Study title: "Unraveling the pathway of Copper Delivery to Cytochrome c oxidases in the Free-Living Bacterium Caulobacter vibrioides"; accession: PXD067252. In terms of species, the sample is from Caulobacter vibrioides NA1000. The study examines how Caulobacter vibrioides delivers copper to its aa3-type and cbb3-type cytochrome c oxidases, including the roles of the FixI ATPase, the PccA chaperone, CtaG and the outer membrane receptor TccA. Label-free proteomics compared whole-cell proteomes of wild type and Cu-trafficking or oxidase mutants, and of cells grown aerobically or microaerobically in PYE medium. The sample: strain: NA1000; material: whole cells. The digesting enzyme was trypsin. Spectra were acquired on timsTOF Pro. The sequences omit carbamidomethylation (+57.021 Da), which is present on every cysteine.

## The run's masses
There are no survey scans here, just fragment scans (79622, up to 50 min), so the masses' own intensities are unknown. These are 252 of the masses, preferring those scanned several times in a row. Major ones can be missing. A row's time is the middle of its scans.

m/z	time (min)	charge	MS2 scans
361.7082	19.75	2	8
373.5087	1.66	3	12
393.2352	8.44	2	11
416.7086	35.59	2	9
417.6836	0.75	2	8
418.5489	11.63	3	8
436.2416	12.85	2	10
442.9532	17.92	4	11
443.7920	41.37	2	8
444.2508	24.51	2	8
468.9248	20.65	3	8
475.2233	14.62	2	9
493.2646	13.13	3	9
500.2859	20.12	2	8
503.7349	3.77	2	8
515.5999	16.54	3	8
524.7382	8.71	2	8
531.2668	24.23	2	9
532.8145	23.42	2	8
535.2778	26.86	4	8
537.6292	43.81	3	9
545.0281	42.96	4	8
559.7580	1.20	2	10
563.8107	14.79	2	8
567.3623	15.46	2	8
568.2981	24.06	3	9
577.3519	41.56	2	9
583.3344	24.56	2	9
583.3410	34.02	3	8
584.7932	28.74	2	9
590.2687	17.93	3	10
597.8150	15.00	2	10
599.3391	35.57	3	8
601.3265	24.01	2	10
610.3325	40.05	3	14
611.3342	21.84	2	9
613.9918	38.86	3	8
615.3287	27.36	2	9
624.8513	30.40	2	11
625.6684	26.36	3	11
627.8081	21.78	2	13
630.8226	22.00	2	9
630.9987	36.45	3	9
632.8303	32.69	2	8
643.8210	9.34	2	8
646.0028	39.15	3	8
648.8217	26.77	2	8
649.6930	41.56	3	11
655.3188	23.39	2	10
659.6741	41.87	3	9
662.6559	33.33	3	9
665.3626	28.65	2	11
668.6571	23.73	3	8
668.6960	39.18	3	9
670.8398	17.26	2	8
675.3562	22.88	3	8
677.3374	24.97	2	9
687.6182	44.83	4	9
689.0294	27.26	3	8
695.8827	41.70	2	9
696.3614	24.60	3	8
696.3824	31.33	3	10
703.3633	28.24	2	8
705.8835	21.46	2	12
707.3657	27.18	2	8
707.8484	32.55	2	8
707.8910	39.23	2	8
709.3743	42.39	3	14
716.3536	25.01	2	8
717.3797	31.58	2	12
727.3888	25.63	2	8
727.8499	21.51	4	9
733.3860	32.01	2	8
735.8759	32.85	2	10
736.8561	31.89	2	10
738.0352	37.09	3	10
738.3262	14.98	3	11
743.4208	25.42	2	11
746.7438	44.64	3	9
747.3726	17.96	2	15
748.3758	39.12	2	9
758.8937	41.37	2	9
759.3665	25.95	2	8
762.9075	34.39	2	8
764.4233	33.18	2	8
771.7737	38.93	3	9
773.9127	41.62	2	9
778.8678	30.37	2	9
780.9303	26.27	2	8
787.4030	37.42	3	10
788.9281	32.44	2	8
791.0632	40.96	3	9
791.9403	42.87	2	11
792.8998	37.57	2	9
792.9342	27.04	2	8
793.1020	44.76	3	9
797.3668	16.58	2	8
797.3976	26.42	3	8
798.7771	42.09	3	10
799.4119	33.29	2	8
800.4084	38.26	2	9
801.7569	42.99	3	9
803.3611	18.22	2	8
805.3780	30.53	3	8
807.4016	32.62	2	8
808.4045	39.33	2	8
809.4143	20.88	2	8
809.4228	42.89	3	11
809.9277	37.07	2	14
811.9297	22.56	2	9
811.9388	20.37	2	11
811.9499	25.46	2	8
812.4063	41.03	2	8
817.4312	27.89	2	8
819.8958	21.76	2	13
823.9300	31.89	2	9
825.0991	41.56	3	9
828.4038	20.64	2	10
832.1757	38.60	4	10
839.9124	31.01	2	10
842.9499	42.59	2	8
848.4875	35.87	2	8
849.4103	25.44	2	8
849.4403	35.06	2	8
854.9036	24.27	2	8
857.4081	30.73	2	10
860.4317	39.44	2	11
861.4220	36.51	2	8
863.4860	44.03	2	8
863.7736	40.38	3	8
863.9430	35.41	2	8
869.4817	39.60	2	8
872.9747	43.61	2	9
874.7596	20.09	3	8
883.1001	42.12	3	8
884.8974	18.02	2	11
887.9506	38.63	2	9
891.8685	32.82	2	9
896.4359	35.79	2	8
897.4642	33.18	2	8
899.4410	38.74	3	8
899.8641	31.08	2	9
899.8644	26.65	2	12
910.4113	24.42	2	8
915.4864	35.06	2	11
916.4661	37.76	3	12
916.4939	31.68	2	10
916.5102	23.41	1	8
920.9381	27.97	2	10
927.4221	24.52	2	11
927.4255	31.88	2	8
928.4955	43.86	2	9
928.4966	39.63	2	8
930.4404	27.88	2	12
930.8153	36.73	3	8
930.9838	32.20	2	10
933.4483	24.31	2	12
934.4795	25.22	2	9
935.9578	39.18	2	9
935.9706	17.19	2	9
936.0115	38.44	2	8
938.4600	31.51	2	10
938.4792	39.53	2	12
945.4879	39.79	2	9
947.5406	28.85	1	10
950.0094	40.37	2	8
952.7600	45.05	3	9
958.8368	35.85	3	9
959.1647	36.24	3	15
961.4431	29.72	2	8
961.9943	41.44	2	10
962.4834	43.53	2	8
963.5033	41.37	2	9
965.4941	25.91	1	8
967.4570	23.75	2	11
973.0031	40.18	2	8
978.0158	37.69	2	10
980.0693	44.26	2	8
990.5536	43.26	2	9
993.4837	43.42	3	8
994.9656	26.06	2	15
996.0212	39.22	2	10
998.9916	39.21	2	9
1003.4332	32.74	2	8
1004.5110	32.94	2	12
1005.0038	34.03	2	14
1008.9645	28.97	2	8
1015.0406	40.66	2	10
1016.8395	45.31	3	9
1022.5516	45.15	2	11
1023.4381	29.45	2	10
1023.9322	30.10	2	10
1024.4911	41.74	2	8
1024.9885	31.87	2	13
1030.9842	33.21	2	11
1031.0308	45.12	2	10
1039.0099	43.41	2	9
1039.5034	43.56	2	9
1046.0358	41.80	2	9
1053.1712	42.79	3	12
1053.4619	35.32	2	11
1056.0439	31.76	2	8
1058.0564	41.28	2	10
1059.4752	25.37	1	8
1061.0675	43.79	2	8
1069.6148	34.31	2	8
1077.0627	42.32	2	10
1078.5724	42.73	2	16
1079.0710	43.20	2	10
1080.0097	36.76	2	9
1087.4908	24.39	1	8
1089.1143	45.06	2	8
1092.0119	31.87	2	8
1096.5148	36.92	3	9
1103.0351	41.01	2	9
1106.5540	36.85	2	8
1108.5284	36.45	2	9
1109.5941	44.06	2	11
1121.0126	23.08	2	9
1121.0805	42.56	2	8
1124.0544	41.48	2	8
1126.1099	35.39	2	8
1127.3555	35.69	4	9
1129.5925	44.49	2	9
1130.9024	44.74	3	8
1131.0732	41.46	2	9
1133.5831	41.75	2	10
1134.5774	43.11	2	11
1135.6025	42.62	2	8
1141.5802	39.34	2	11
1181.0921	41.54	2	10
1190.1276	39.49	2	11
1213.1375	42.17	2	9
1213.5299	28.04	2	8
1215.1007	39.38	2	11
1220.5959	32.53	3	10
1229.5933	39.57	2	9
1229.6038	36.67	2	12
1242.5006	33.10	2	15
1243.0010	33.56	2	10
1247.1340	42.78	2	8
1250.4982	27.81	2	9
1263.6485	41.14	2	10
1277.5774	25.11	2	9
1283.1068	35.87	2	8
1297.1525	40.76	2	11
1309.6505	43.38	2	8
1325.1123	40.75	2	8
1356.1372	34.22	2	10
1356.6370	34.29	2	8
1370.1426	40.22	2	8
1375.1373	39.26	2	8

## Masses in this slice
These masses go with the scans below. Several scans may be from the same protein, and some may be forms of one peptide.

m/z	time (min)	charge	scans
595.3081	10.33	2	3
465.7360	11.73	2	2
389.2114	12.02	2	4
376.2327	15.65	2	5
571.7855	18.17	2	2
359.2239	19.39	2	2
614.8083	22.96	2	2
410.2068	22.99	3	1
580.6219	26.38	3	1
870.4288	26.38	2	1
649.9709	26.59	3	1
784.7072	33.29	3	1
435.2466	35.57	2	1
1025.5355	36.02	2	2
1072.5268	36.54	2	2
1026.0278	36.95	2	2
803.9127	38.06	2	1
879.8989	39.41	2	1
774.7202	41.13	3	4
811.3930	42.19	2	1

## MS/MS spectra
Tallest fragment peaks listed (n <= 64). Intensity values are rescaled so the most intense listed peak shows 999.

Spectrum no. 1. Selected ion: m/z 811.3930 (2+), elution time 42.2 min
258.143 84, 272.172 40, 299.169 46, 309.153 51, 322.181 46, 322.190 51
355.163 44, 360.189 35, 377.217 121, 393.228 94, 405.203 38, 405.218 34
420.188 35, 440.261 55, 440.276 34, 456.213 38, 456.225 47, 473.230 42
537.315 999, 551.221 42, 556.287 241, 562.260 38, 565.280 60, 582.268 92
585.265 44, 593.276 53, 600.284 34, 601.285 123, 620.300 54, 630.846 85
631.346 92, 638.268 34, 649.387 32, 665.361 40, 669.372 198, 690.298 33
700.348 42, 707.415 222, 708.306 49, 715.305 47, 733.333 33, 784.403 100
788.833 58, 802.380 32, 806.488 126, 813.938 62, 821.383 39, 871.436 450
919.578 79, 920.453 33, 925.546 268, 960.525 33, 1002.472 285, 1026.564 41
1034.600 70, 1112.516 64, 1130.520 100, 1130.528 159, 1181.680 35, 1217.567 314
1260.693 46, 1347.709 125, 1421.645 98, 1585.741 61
Peak identities: y2 +FR 322.190, y3 +A 393.228, y4 +Y 556.287, y5 +I 669.372, y6 +D 784.403, y7 +S 871.436, y8 +M 1002.472, y9 +Q 1130.528, y10 +S 1217.567, y12 +GF 1421.645, b3 +SIG 258.143, b4 +F 405.218, b6 +SQ 620.300, y9-H2O 1112.516, y10-H2O++ 600.284, b7-H2O 733.333, a4 377.217, p-H2O++ 802.380, int. GFSQ 420.188
Leading candidate: SIGFSQMSDIYAFR
ID confidence: 0.99
Alternatives: none

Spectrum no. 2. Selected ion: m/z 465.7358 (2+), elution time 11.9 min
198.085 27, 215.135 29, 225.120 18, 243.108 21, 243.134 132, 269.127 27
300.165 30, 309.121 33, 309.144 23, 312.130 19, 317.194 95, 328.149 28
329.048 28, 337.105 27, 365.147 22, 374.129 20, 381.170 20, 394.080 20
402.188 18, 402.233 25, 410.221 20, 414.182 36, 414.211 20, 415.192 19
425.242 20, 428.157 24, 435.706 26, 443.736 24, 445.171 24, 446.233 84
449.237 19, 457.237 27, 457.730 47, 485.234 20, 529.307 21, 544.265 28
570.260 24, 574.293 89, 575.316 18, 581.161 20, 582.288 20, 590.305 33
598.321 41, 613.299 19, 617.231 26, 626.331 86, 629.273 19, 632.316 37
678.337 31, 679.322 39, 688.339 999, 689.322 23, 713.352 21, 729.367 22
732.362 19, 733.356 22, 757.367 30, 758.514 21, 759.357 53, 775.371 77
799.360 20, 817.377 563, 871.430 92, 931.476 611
Peak identities: y3 +AAR 317.194, y4 +E 446.233, y5 +Q 574.293, y7 +GG 688.339, y8 +E 817.377, b2 +IE 243.134, b5 +GGQ 485.234, y3-NH3 300.165, y6-H2O 613.299, y8-H2O 799.360, b2-H2O 225.120, a2 215.135, a5 457.237, int. GGQ 243.108
Leading candidate: IEGGQEAAR
ID confidence: 0.99
Alternatives: none

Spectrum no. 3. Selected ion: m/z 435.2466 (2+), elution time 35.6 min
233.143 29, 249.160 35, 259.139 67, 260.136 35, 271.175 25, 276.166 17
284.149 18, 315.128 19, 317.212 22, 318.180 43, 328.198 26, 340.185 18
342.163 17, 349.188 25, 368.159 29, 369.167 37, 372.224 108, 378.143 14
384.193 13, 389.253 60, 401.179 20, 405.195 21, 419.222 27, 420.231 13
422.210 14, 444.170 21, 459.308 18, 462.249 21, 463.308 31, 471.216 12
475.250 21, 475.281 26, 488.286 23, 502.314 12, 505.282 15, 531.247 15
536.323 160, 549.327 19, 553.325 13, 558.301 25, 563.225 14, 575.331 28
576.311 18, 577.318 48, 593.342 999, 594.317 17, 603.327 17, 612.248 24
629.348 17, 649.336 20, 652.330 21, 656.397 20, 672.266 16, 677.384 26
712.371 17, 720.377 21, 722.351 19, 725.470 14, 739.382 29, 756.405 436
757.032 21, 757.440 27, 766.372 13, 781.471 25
Peak identities: y2 +TR 276.166, y3 +L 389.253, y4 +F 536.323, y5 +G 593.342, y6 +Y 756.405, b5 594.317, y3-NH3 372.224, y5-H2O 575.331, y6-NH3 739.382, b2-H2O 259.139, b5-H2O 576.311, a2 249.160, int. GFL 318.180, int. YGF 368.159
Leading candidate: LYGFLTR
ID confidence: 0.99
Alternatives: none

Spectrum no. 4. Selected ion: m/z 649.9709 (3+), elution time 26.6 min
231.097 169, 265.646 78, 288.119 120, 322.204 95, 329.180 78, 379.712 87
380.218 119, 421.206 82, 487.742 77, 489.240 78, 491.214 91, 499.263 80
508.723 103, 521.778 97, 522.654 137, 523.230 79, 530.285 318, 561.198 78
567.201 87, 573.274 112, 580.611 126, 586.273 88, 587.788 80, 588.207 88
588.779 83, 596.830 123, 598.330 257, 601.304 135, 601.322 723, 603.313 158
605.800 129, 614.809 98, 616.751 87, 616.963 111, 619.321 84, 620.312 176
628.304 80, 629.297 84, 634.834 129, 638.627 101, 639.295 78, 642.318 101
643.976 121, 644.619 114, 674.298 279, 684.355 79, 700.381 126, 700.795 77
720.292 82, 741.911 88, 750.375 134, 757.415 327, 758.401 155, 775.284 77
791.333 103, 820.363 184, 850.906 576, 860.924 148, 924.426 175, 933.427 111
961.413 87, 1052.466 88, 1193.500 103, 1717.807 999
Peak identities: y4 530.285, y4++ 265.646, y5 +A 601.322, y6 +V 700.381, y7 +G 757.415, y11++ 614.809, y13++ +DR 750.375, y15 +SM 1717.807, y15+++ 573.274, b2 +TE 231.097, b6 720.292, b8 +VN 933.427, b12++ 674.298, y11-H2O++ 605.800, y12-NH3++ 684.355, y15-NH3++ 850.906, p-H2O+++ 643.976, int. RVNE 499.263
Leading candidate: TESMDRVNEEGVAAHFR
ID confidence: 0.99
Alternatives: none

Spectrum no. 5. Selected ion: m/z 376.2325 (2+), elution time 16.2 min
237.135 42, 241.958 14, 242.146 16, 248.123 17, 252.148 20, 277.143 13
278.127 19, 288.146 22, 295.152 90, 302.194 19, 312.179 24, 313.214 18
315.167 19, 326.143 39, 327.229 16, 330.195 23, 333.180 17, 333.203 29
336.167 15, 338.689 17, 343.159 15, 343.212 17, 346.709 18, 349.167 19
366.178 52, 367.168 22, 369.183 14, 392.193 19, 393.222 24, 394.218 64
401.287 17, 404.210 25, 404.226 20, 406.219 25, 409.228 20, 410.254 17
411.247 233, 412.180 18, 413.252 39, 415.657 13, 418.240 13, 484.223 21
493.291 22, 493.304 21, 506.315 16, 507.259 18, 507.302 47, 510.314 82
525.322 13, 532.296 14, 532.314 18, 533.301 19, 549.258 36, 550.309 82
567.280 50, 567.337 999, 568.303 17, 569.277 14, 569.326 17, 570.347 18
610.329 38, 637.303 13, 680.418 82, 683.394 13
Peak identities: y2 +HR 312.179, y3 +V 411.247, y4 +V 510.314, y5 +G 567.337, y6 +L 680.418, b3 +ALG 242.146, y2-NH3 295.152, y3-NH3 394.218, y4-NH3 493.291, y5-NH3 550.309, int. VH 237.135, int. GVVH 393.222
Leading candidate: ALGVVHR
ID confidence: 0.99
Alternatives: none

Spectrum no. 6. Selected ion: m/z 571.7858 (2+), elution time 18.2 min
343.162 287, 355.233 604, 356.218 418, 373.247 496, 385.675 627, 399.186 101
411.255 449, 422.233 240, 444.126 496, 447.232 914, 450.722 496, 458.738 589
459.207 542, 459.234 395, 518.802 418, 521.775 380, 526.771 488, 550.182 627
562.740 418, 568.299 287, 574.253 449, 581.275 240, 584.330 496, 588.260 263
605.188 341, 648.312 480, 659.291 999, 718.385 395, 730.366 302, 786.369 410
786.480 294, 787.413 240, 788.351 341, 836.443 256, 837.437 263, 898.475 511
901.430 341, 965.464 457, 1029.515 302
Peak identities: y3 +HM[Oxidation]R 459.207, y4 +E 588.260, y5 +A 659.291, y7++ +LQ 450.722, b3 +LEL 356.218, y7-CH4SO 836.443
Leading candidate: LELQAEHM[Oxidation]R
ID confidence: 0.99
Alternatives: none

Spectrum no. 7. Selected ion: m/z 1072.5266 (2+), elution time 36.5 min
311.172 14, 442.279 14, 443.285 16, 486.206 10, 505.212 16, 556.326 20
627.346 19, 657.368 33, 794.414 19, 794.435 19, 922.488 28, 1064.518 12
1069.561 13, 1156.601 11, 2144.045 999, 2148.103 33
Peak identities: y4 442.279, y5 +N 556.326, y6 +T 657.368, y7 +H 794.435, y8 +Q 922.488, y9 +F 1069.561, y10 +S 1156.601, b4-H2O 486.206, p 2144.045
Leading candidate: ICTELEELSFQHTNPVAR
ID confidence: 0.90
Alternatives: none

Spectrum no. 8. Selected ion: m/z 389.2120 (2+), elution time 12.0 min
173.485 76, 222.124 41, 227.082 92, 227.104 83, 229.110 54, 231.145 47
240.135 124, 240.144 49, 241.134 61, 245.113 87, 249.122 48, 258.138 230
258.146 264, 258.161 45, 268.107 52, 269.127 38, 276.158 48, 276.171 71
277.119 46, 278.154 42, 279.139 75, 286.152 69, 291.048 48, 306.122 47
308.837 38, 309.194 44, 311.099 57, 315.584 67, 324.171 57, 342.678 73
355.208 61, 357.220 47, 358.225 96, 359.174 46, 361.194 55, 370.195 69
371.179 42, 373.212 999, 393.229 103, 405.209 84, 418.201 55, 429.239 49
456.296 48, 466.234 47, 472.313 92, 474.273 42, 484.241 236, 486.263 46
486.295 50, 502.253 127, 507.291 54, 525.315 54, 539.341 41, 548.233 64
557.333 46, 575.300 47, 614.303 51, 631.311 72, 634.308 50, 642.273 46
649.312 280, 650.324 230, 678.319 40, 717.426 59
Peak identities: -
Leading candidate: no confident match

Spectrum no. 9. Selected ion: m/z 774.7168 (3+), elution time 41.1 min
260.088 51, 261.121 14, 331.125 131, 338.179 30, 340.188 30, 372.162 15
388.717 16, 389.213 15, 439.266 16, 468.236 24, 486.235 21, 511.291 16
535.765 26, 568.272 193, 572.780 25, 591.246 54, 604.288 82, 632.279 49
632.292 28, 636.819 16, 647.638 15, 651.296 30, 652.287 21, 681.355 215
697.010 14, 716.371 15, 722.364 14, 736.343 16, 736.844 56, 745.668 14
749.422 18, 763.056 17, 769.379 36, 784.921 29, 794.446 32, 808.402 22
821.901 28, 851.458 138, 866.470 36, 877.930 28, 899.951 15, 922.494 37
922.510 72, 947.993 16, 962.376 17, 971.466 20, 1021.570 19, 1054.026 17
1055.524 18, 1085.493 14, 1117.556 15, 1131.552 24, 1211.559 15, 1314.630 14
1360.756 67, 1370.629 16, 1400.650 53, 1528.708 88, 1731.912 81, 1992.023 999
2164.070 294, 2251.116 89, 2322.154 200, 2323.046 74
Peak identities: y2 +YR 338.179, y4 +TE 568.272, y5 +L 681.355, y6 +I 794.446, y7 +G 851.458, y8 +A 922.494, y9 +V 1021.570, y9++ 511.291, y12 +PIE 1360.756, y14++ +AH 784.921, y15 +Y 1731.912, y15++ 866.470, y16++ +Y 947.993, y17 +P 1992.023, y18++ +D 1054.026, y19 +G 2164.070, y20 +S 2251.116, b4 331.125, b6 +PY 591.246, b12++ 651.296, b13 +V 1400.650, b14++ +A 736.343, b15 +G 1528.708, b17++ +IL 877.930, y6-H2O++ 388.717, y6-NH3++ 389.213, y20-NH3++ 1117.556, p 2322.154, int. SGD 260.088, int. PIE 340.188, int. PYYAH 632.279
Leading candidate: ASGDPYYAHPIEVAGILTEYR
ID confidence: 0.99
Alternatives: none

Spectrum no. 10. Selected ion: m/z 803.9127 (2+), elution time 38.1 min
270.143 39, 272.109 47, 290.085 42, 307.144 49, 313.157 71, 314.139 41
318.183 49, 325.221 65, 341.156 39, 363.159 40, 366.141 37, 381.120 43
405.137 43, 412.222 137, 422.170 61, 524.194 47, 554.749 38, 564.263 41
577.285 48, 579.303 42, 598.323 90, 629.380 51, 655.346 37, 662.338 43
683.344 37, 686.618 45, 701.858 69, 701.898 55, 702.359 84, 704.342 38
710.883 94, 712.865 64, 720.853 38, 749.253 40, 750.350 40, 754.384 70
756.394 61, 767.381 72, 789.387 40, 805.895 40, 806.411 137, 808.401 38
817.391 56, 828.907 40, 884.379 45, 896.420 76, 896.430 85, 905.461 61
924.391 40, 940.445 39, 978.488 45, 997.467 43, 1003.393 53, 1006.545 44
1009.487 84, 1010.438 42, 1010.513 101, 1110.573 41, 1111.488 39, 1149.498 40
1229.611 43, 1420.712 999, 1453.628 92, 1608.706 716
Peak identities: y7 767.381, y8 +E 896.420, y9 +L 1009.487, y12++ +SQV 662.338, y13 +P 1420.712, y14++ +S 754.384, b6 598.323, y7-NH3 750.350, y13-H2O++ 701.858, y13-NH3++ 702.359, int. PSQV 412.222
Leading candidate: VSPSQVLETAYPGMK
ID confidence: 0.90
Alternatives: none

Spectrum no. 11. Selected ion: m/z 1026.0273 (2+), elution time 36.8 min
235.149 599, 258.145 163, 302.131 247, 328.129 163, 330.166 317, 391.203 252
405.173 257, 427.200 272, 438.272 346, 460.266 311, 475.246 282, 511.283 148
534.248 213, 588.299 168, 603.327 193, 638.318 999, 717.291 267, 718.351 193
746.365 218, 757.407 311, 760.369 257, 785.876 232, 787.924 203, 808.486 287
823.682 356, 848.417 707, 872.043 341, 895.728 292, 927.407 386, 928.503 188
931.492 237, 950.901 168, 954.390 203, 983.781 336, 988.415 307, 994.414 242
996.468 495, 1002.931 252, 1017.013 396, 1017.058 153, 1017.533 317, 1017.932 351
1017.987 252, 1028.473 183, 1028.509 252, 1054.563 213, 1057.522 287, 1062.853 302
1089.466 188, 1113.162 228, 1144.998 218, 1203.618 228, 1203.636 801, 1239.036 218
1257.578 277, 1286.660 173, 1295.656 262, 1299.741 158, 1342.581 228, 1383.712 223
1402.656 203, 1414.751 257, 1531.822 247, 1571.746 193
Peak identities: -
Leading candidate: no peptide assigned

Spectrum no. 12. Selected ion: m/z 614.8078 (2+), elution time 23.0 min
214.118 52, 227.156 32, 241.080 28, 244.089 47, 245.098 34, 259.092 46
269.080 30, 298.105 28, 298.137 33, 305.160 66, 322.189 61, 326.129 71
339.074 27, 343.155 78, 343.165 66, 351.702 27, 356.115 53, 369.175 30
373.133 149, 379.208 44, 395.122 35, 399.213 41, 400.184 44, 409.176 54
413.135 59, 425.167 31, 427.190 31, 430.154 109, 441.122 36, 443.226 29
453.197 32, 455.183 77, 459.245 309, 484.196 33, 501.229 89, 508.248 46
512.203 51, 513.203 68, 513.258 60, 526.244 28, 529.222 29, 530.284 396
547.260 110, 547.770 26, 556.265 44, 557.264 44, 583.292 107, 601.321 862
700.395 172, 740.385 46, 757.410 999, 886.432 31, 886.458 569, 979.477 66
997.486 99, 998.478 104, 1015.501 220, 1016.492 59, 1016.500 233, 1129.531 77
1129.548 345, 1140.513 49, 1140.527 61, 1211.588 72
Relative to scan 4, the neutral mass is about 719.29 Da lighter. Shared peaks include scan 4's y4, y5, y6 and y7.
Peak identities: y2 +FR 322.189, y3 +H 459.245, y4 +A 530.284, y5 +A 601.321, y6 +V 700.395, y7 +G 757.410, y7++ 379.208, y8 +E 886.458, y9 +E 1015.501, y9++ 508.248, y10 +N 1129.531, b2 +VN 214.118, b3 +E 343.165, b5 +EG 529.222, y2-NH3 305.160, y4-NH3 513.258, y7-NH3 740.385, y9-H2O 997.486, y9-NH3 998.478, y10-H2O++ 556.265, b3-NH3 326.129, b4-NH3 455.183, b5-NH3 512.203, a5 501.229, int. EE-H2O 241.080, int. EE 259.092, int. NEE 373.133, int. NEEG 430.154, y9 13C 1016.500
Leading candidate: VNEEGVAAHFR
ID confidence: 0.99
Alternatives: none

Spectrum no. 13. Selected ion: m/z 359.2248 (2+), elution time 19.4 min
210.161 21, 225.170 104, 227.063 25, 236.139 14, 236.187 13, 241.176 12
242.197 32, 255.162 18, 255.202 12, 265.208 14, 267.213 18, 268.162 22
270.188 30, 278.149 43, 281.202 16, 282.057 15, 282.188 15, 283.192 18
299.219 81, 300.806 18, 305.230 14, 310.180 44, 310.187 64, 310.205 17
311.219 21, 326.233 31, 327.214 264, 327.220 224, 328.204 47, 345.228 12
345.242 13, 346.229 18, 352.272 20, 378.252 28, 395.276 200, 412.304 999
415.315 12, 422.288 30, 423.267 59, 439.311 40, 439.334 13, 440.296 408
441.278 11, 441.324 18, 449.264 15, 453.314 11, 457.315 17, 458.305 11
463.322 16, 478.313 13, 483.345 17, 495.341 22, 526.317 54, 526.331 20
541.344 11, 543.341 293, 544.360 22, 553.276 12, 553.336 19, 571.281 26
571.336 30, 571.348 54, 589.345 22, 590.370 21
Peak identities: -
Leading candidate: unidentified

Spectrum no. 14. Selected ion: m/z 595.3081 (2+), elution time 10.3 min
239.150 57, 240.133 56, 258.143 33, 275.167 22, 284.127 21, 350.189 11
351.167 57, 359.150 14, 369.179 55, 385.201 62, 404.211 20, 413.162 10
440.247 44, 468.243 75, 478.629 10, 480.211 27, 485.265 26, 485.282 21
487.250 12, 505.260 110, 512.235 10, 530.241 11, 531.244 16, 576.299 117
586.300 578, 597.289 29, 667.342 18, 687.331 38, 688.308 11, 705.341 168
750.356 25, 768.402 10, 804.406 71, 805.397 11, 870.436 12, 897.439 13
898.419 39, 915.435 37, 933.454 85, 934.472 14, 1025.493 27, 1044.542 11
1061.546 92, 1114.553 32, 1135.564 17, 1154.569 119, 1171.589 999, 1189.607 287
Peak identities: y2 +QK 275.167, y3 +E 404.211, y4 +T 505.260, y5 +A 576.299, y6 +E 705.341, y7 +V 804.406, y8 +E 933.454, y9 +K 1061.546, b4 485.265, b8 915.435, y2-NH3 258.143, y4-H2O 487.250, y6-H2O 687.331, y6-NH3 688.308, b2-H2O 239.150, b2-NH3 240.133, b3-NH3 369.179, b4-NH3 468.243, b5-NH3 597.289, b6-H2O 667.342, b7-H2O 768.402, b8-H2O 897.439, b8-NH3 898.419, b9-H2O 1025.493, p-H2O++ 586.300, p 1189.607
Leading candidate: QKEVEATEQK
ID confidence: 0.99
Alternatives: none

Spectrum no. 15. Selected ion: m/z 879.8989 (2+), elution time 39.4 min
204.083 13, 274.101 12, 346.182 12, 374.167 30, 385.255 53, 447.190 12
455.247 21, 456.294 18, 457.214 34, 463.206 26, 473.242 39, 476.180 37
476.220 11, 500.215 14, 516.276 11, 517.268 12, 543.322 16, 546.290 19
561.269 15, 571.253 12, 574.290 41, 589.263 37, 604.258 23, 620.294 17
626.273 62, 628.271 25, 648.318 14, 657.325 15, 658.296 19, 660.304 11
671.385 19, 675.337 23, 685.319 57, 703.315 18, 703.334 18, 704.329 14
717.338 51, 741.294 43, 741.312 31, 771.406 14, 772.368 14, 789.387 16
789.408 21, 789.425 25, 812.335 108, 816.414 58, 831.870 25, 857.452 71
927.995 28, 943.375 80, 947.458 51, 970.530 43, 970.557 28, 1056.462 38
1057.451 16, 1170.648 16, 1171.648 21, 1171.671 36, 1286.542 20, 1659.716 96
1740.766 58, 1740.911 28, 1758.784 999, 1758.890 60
Peak identities: y4 463.206, y5 +Y 626.273, y6 +D 741.294, y7 +A 812.335, y8 +M 943.375, y9 +L 1056.462, y11 +TE 1286.542, y14 +PFE 1659.716, b4 473.242, b5 +T 574.290, b6 +E 703.334, b7 +L 816.414, b8 +M 947.458, b6-H2O 685.319, a5 546.290, a6 675.337, p 1758.784, int. PFETE 604.258
Leading candidate: VPFETELMADYGCAR
ID confidence: 0.99
Alternatives: none

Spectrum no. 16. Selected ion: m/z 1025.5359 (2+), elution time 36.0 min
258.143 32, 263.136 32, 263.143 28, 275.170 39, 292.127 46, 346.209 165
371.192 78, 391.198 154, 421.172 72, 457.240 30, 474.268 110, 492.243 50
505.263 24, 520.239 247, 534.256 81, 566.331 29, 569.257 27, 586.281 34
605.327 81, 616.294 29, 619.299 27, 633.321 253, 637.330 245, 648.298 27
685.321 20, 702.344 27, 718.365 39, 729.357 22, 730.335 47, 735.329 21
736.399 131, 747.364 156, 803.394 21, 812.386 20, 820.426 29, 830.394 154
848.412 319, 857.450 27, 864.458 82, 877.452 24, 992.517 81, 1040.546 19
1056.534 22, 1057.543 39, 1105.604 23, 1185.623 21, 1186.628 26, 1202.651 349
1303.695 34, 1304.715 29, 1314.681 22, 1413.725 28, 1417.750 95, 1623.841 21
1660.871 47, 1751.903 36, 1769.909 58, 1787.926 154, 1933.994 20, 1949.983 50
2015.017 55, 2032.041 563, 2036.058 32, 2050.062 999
Peak identities: y2 +QK 275.170, y3 +A 346.209, y4 +Q 474.268, y5 +Y 637.330, y6 +V 736.399, y7 +Q 864.458, y8 +Q 992.517, y9 +I 1105.604, y10 +P 1202.651, y11 +T 1303.695, y12 +N 1417.750, y15 +QEL 1787.926, b2 +VY 263.136, b3 +Q 391.198, b4 +E 520.239, b5 +L 633.321, b6 +N 747.364, b7 +T 848.412, b10 +PIQ 1186.628, b11 +Q 1314.681, b12 +V 1413.725, y2-NH3 258.143, y4-NH3 457.240, y10-NH3 1185.623, y15-H2O 1769.909, y16-NH3 1933.994, b5-NH3 616.294, b6-H2O 729.357, b6-NH3 730.335, b7-H2O 830.394, b9-H2O 1040.546, a4 492.243, a5 605.327, p 2050.062, int. YQ 292.127, int. QEL 371.192, int. YQE 421.172, int. YQEL 534.256, int. PIQQV 566.331
Leading candidate: VYQELNTPIQQVYQAQK
ID confidence: 0.99
Alternatives: none

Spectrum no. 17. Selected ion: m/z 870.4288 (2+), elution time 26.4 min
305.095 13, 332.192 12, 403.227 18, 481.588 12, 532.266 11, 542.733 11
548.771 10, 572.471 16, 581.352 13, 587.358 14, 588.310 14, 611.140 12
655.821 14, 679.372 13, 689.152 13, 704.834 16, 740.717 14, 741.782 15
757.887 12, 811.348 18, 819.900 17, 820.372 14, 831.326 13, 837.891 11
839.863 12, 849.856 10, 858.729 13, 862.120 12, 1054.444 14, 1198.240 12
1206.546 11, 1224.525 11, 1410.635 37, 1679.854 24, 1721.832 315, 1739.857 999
Peak identities: y4 332.192, y5 +A 403.227, y7 +AL 587.358, y15++ 757.887, b9 1054.444, b11 +VA 1224.525, b13++ +LA 704.834, b11-H2O 1206.546, p 1739.857
Leading candidate: QPDRDSPEEVALAAGGK
ID confidence: 0.90
Alternatives: none

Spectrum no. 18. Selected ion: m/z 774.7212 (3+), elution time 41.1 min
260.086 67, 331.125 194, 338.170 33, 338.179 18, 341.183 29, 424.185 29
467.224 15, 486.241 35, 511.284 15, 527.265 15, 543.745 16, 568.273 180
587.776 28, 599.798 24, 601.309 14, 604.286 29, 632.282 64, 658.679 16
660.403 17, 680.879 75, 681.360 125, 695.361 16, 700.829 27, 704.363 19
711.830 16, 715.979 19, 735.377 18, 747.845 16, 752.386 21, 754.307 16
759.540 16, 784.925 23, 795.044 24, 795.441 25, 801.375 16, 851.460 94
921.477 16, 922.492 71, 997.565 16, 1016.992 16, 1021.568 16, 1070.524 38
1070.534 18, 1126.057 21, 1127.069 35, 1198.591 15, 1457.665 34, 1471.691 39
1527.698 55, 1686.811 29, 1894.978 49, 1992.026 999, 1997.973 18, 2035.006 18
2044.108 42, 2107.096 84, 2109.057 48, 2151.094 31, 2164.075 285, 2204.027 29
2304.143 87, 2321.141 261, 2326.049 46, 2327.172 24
The same precursor as scan 9 and at about the same time. The peaks in common include that scan's y5, y7, y8, y9, y9++, y14++, y17 and y19.
Peak identities: y2 +YR 338.179, y3 +E 467.224, y4 +T 568.273, y5 +L 681.360, y5++ 341.183, y7 +GI 851.460, y8 +A 922.492, y9 +V 1021.568, y9++ 511.284, y12++ +PIE 680.879, y14++ +AH 784.925, y16 +YY 1894.978, y17 +P 1992.026, y19 +GD 2164.075, y20++ +S 1126.057, b4 331.125, b7 +PYY 754.307, b13++ 700.829, b14 +A 1471.691, int. SGD 260.086, int. PYY 424.185, int. PYYAH 632.282
Leading candidate: ASGDPYYAHPIEVAGILTEYR
ID confidence: 0.99
Alternatives: none

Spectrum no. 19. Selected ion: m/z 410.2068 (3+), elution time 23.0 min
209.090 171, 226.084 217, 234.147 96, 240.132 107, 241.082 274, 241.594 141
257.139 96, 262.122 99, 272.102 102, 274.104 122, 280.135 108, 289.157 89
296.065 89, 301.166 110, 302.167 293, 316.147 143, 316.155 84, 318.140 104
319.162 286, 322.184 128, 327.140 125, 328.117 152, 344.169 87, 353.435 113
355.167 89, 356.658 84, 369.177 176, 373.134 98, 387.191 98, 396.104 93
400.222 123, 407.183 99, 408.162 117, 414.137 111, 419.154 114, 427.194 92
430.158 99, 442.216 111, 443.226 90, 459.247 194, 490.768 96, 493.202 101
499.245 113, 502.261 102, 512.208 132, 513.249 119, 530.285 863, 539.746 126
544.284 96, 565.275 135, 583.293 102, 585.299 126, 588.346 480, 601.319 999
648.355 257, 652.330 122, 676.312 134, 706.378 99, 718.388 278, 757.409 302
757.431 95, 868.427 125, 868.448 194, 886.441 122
The same neutral mass as scan 12, in a different charge state and at about the same time. Recurring here: that scan's y2, y3, y4, y5, y7 and y8.
Peak identities: y2 +FR 322.184, y3 +H 459.247, y4 +A 530.285, y5 +A 601.319, y5++ 301.166, y7 +GV 757.409, y8 +E 886.441, y10++ +NE 565.275, y3-NH3 442.216, y4-NH3 513.249, y8-H2O 868.448, y9-H2O++ 499.245, b5-NH3 512.208, int. NEE 373.134, int. NEEG 430.158
Leading candidate: VNEEGVAAHFR
ID confidence: 0.99
Alternatives: none

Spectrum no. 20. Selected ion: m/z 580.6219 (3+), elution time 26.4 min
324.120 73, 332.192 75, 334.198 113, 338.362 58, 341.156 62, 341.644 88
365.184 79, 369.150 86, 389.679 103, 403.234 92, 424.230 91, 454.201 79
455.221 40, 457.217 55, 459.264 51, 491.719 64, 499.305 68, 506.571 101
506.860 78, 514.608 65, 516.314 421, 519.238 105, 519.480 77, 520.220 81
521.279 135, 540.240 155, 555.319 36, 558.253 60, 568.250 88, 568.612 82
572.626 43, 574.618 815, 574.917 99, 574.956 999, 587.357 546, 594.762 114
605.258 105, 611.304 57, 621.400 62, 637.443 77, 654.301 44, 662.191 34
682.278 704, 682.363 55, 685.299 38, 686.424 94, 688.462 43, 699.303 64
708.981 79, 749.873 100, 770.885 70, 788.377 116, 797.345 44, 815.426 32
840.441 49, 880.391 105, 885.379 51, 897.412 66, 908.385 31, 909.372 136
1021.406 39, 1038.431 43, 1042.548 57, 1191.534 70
Same neutral mass as scan 17, in a different charge state and at about the same time. Recurring here: that scan's y4, y5 and y7.
Peak identities: y4 332.192, y5 +A 403.234, y6 +L 516.314, y7 +A 587.357, y8 +V 686.424, y11++ +PEE 521.279, b6 699.303, b3-NH3 324.120, b6-NH3 682.278, b6-H2O++ 341.156, b6-NH3++ 341.644, b7-H2O++ 389.679, b8-NH3 908.385, b8-H2O++ 454.201, b10-H2O++ 568.250, b16-H2O++ 788.377, p-H2O+++ 574.618, p-NH3+++ 574.956
Leading candidate: QPDRDSPEEVALAAGGK
ID confidence: 0.90
Alternatives: none

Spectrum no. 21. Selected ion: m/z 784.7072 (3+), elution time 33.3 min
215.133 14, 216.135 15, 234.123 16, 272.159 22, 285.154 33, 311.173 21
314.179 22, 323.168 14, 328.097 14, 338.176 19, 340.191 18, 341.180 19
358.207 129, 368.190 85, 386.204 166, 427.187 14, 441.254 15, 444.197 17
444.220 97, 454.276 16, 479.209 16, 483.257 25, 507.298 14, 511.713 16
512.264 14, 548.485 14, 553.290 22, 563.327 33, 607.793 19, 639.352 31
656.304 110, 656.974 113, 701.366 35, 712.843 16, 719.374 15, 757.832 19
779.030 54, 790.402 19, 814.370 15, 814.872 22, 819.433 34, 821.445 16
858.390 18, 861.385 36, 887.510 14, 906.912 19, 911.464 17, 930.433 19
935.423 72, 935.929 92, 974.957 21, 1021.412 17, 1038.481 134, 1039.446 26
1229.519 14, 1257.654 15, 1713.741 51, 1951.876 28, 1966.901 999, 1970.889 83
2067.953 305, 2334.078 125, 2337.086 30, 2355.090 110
Peak identities: y4 444.220, y7 +SAV 701.366, y8 +C 861.385, y9 +C 1021.412, y11 +AH 1229.519, y15 1713.741, y16++ +V 906.912, y17++ +G 935.423, y18 +P 1966.901, y19 +T 2067.953, b4 285.154, b5 +T 386.204, b6 +P 483.257, b8 +GV 639.352, y4-NH3 427.187, y18-H2O++ 974.957, b5-H2O 368.190, b10-H2O 821.445, b12-H2O++ 553.290, a5 358.207, p-NH3+++ 779.030, int. GLT 272.159, int. PGVS 341.180, y17++ 13C 935.929
Leading candidate: GGGLTPGVSLHFAHCCSAVPGDR
ID confidence: 0.90
Alternatives: none

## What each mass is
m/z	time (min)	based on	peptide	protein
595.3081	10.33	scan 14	QKEVEATEQK	OmpH-like outer membrane protein (A0A0H3C992)
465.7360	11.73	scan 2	IEGGQEAAR	spoT
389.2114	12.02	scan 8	unassigned	-
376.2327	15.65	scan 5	ALGVVHR	spoT
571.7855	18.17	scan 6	LELQAEHM[Oxidation]R	spoT
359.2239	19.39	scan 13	unassigned	-
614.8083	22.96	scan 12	VNEEGVAAHFR	spoT
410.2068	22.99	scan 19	VNEEGVAAHFR	spoT
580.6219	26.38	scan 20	QPDRDSPEEVALAAGGK	Histidine utilization repressor (A0A0H3C748)
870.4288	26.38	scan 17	QPDRDSPEEVALAAGGK	Histidine utilization repressor (A0A0H3C748)
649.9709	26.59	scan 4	TESMDRVNEEGVAAHFR	spoT
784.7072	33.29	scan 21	GGGLTPGVSLHFAHCCSAVPGDR	spoT
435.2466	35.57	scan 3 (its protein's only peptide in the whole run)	LYGFLTR	ruvA (rests on one peptide)
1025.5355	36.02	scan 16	VYQELNTPIQQVYQAQK	OmpH-like outer membrane protein (A0A0H3C992)
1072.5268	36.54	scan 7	ICTELEELSFQHTNPVAR	spoT
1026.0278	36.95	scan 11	unassigned	-
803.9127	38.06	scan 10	VSPSQVLETAYPGMK	spoT
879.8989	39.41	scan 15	VPFETELMADYGCAR	Histidine utilization repressor (A0A0H3C748)
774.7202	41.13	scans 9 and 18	ASGDPYYAHPIEVAGILTEYR	spoT
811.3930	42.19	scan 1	SIGFSQMSDIYAFR	spoT

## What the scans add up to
- Scans 1, 2, 4, 5, 6, 7, 9, 10, 12, 18, 19 and 21: 10 peptides of GTP pyrophosphokinase rsh (spoT, A0A0H3C9W6). These scans cover residues 59-79, 125-133, 198-215, 271-284, 296-302, 344-360, 556-570, 583-591 and 596-618 of its 742 residues.
- Scans 14 and 16: 2 peptides of OmpH-like outer membrane protein (CCNA_01991, A0A0H3C992). These scans cover residues 126-135 and 140-156 of its 212 residues.
- Scans 15, 17 and 20: 2 peptides of Histidine utilization repressor (CCNA_01013, A0A0H3C748). These scans cover residues 28-42 and 105-121 of its 235 residues.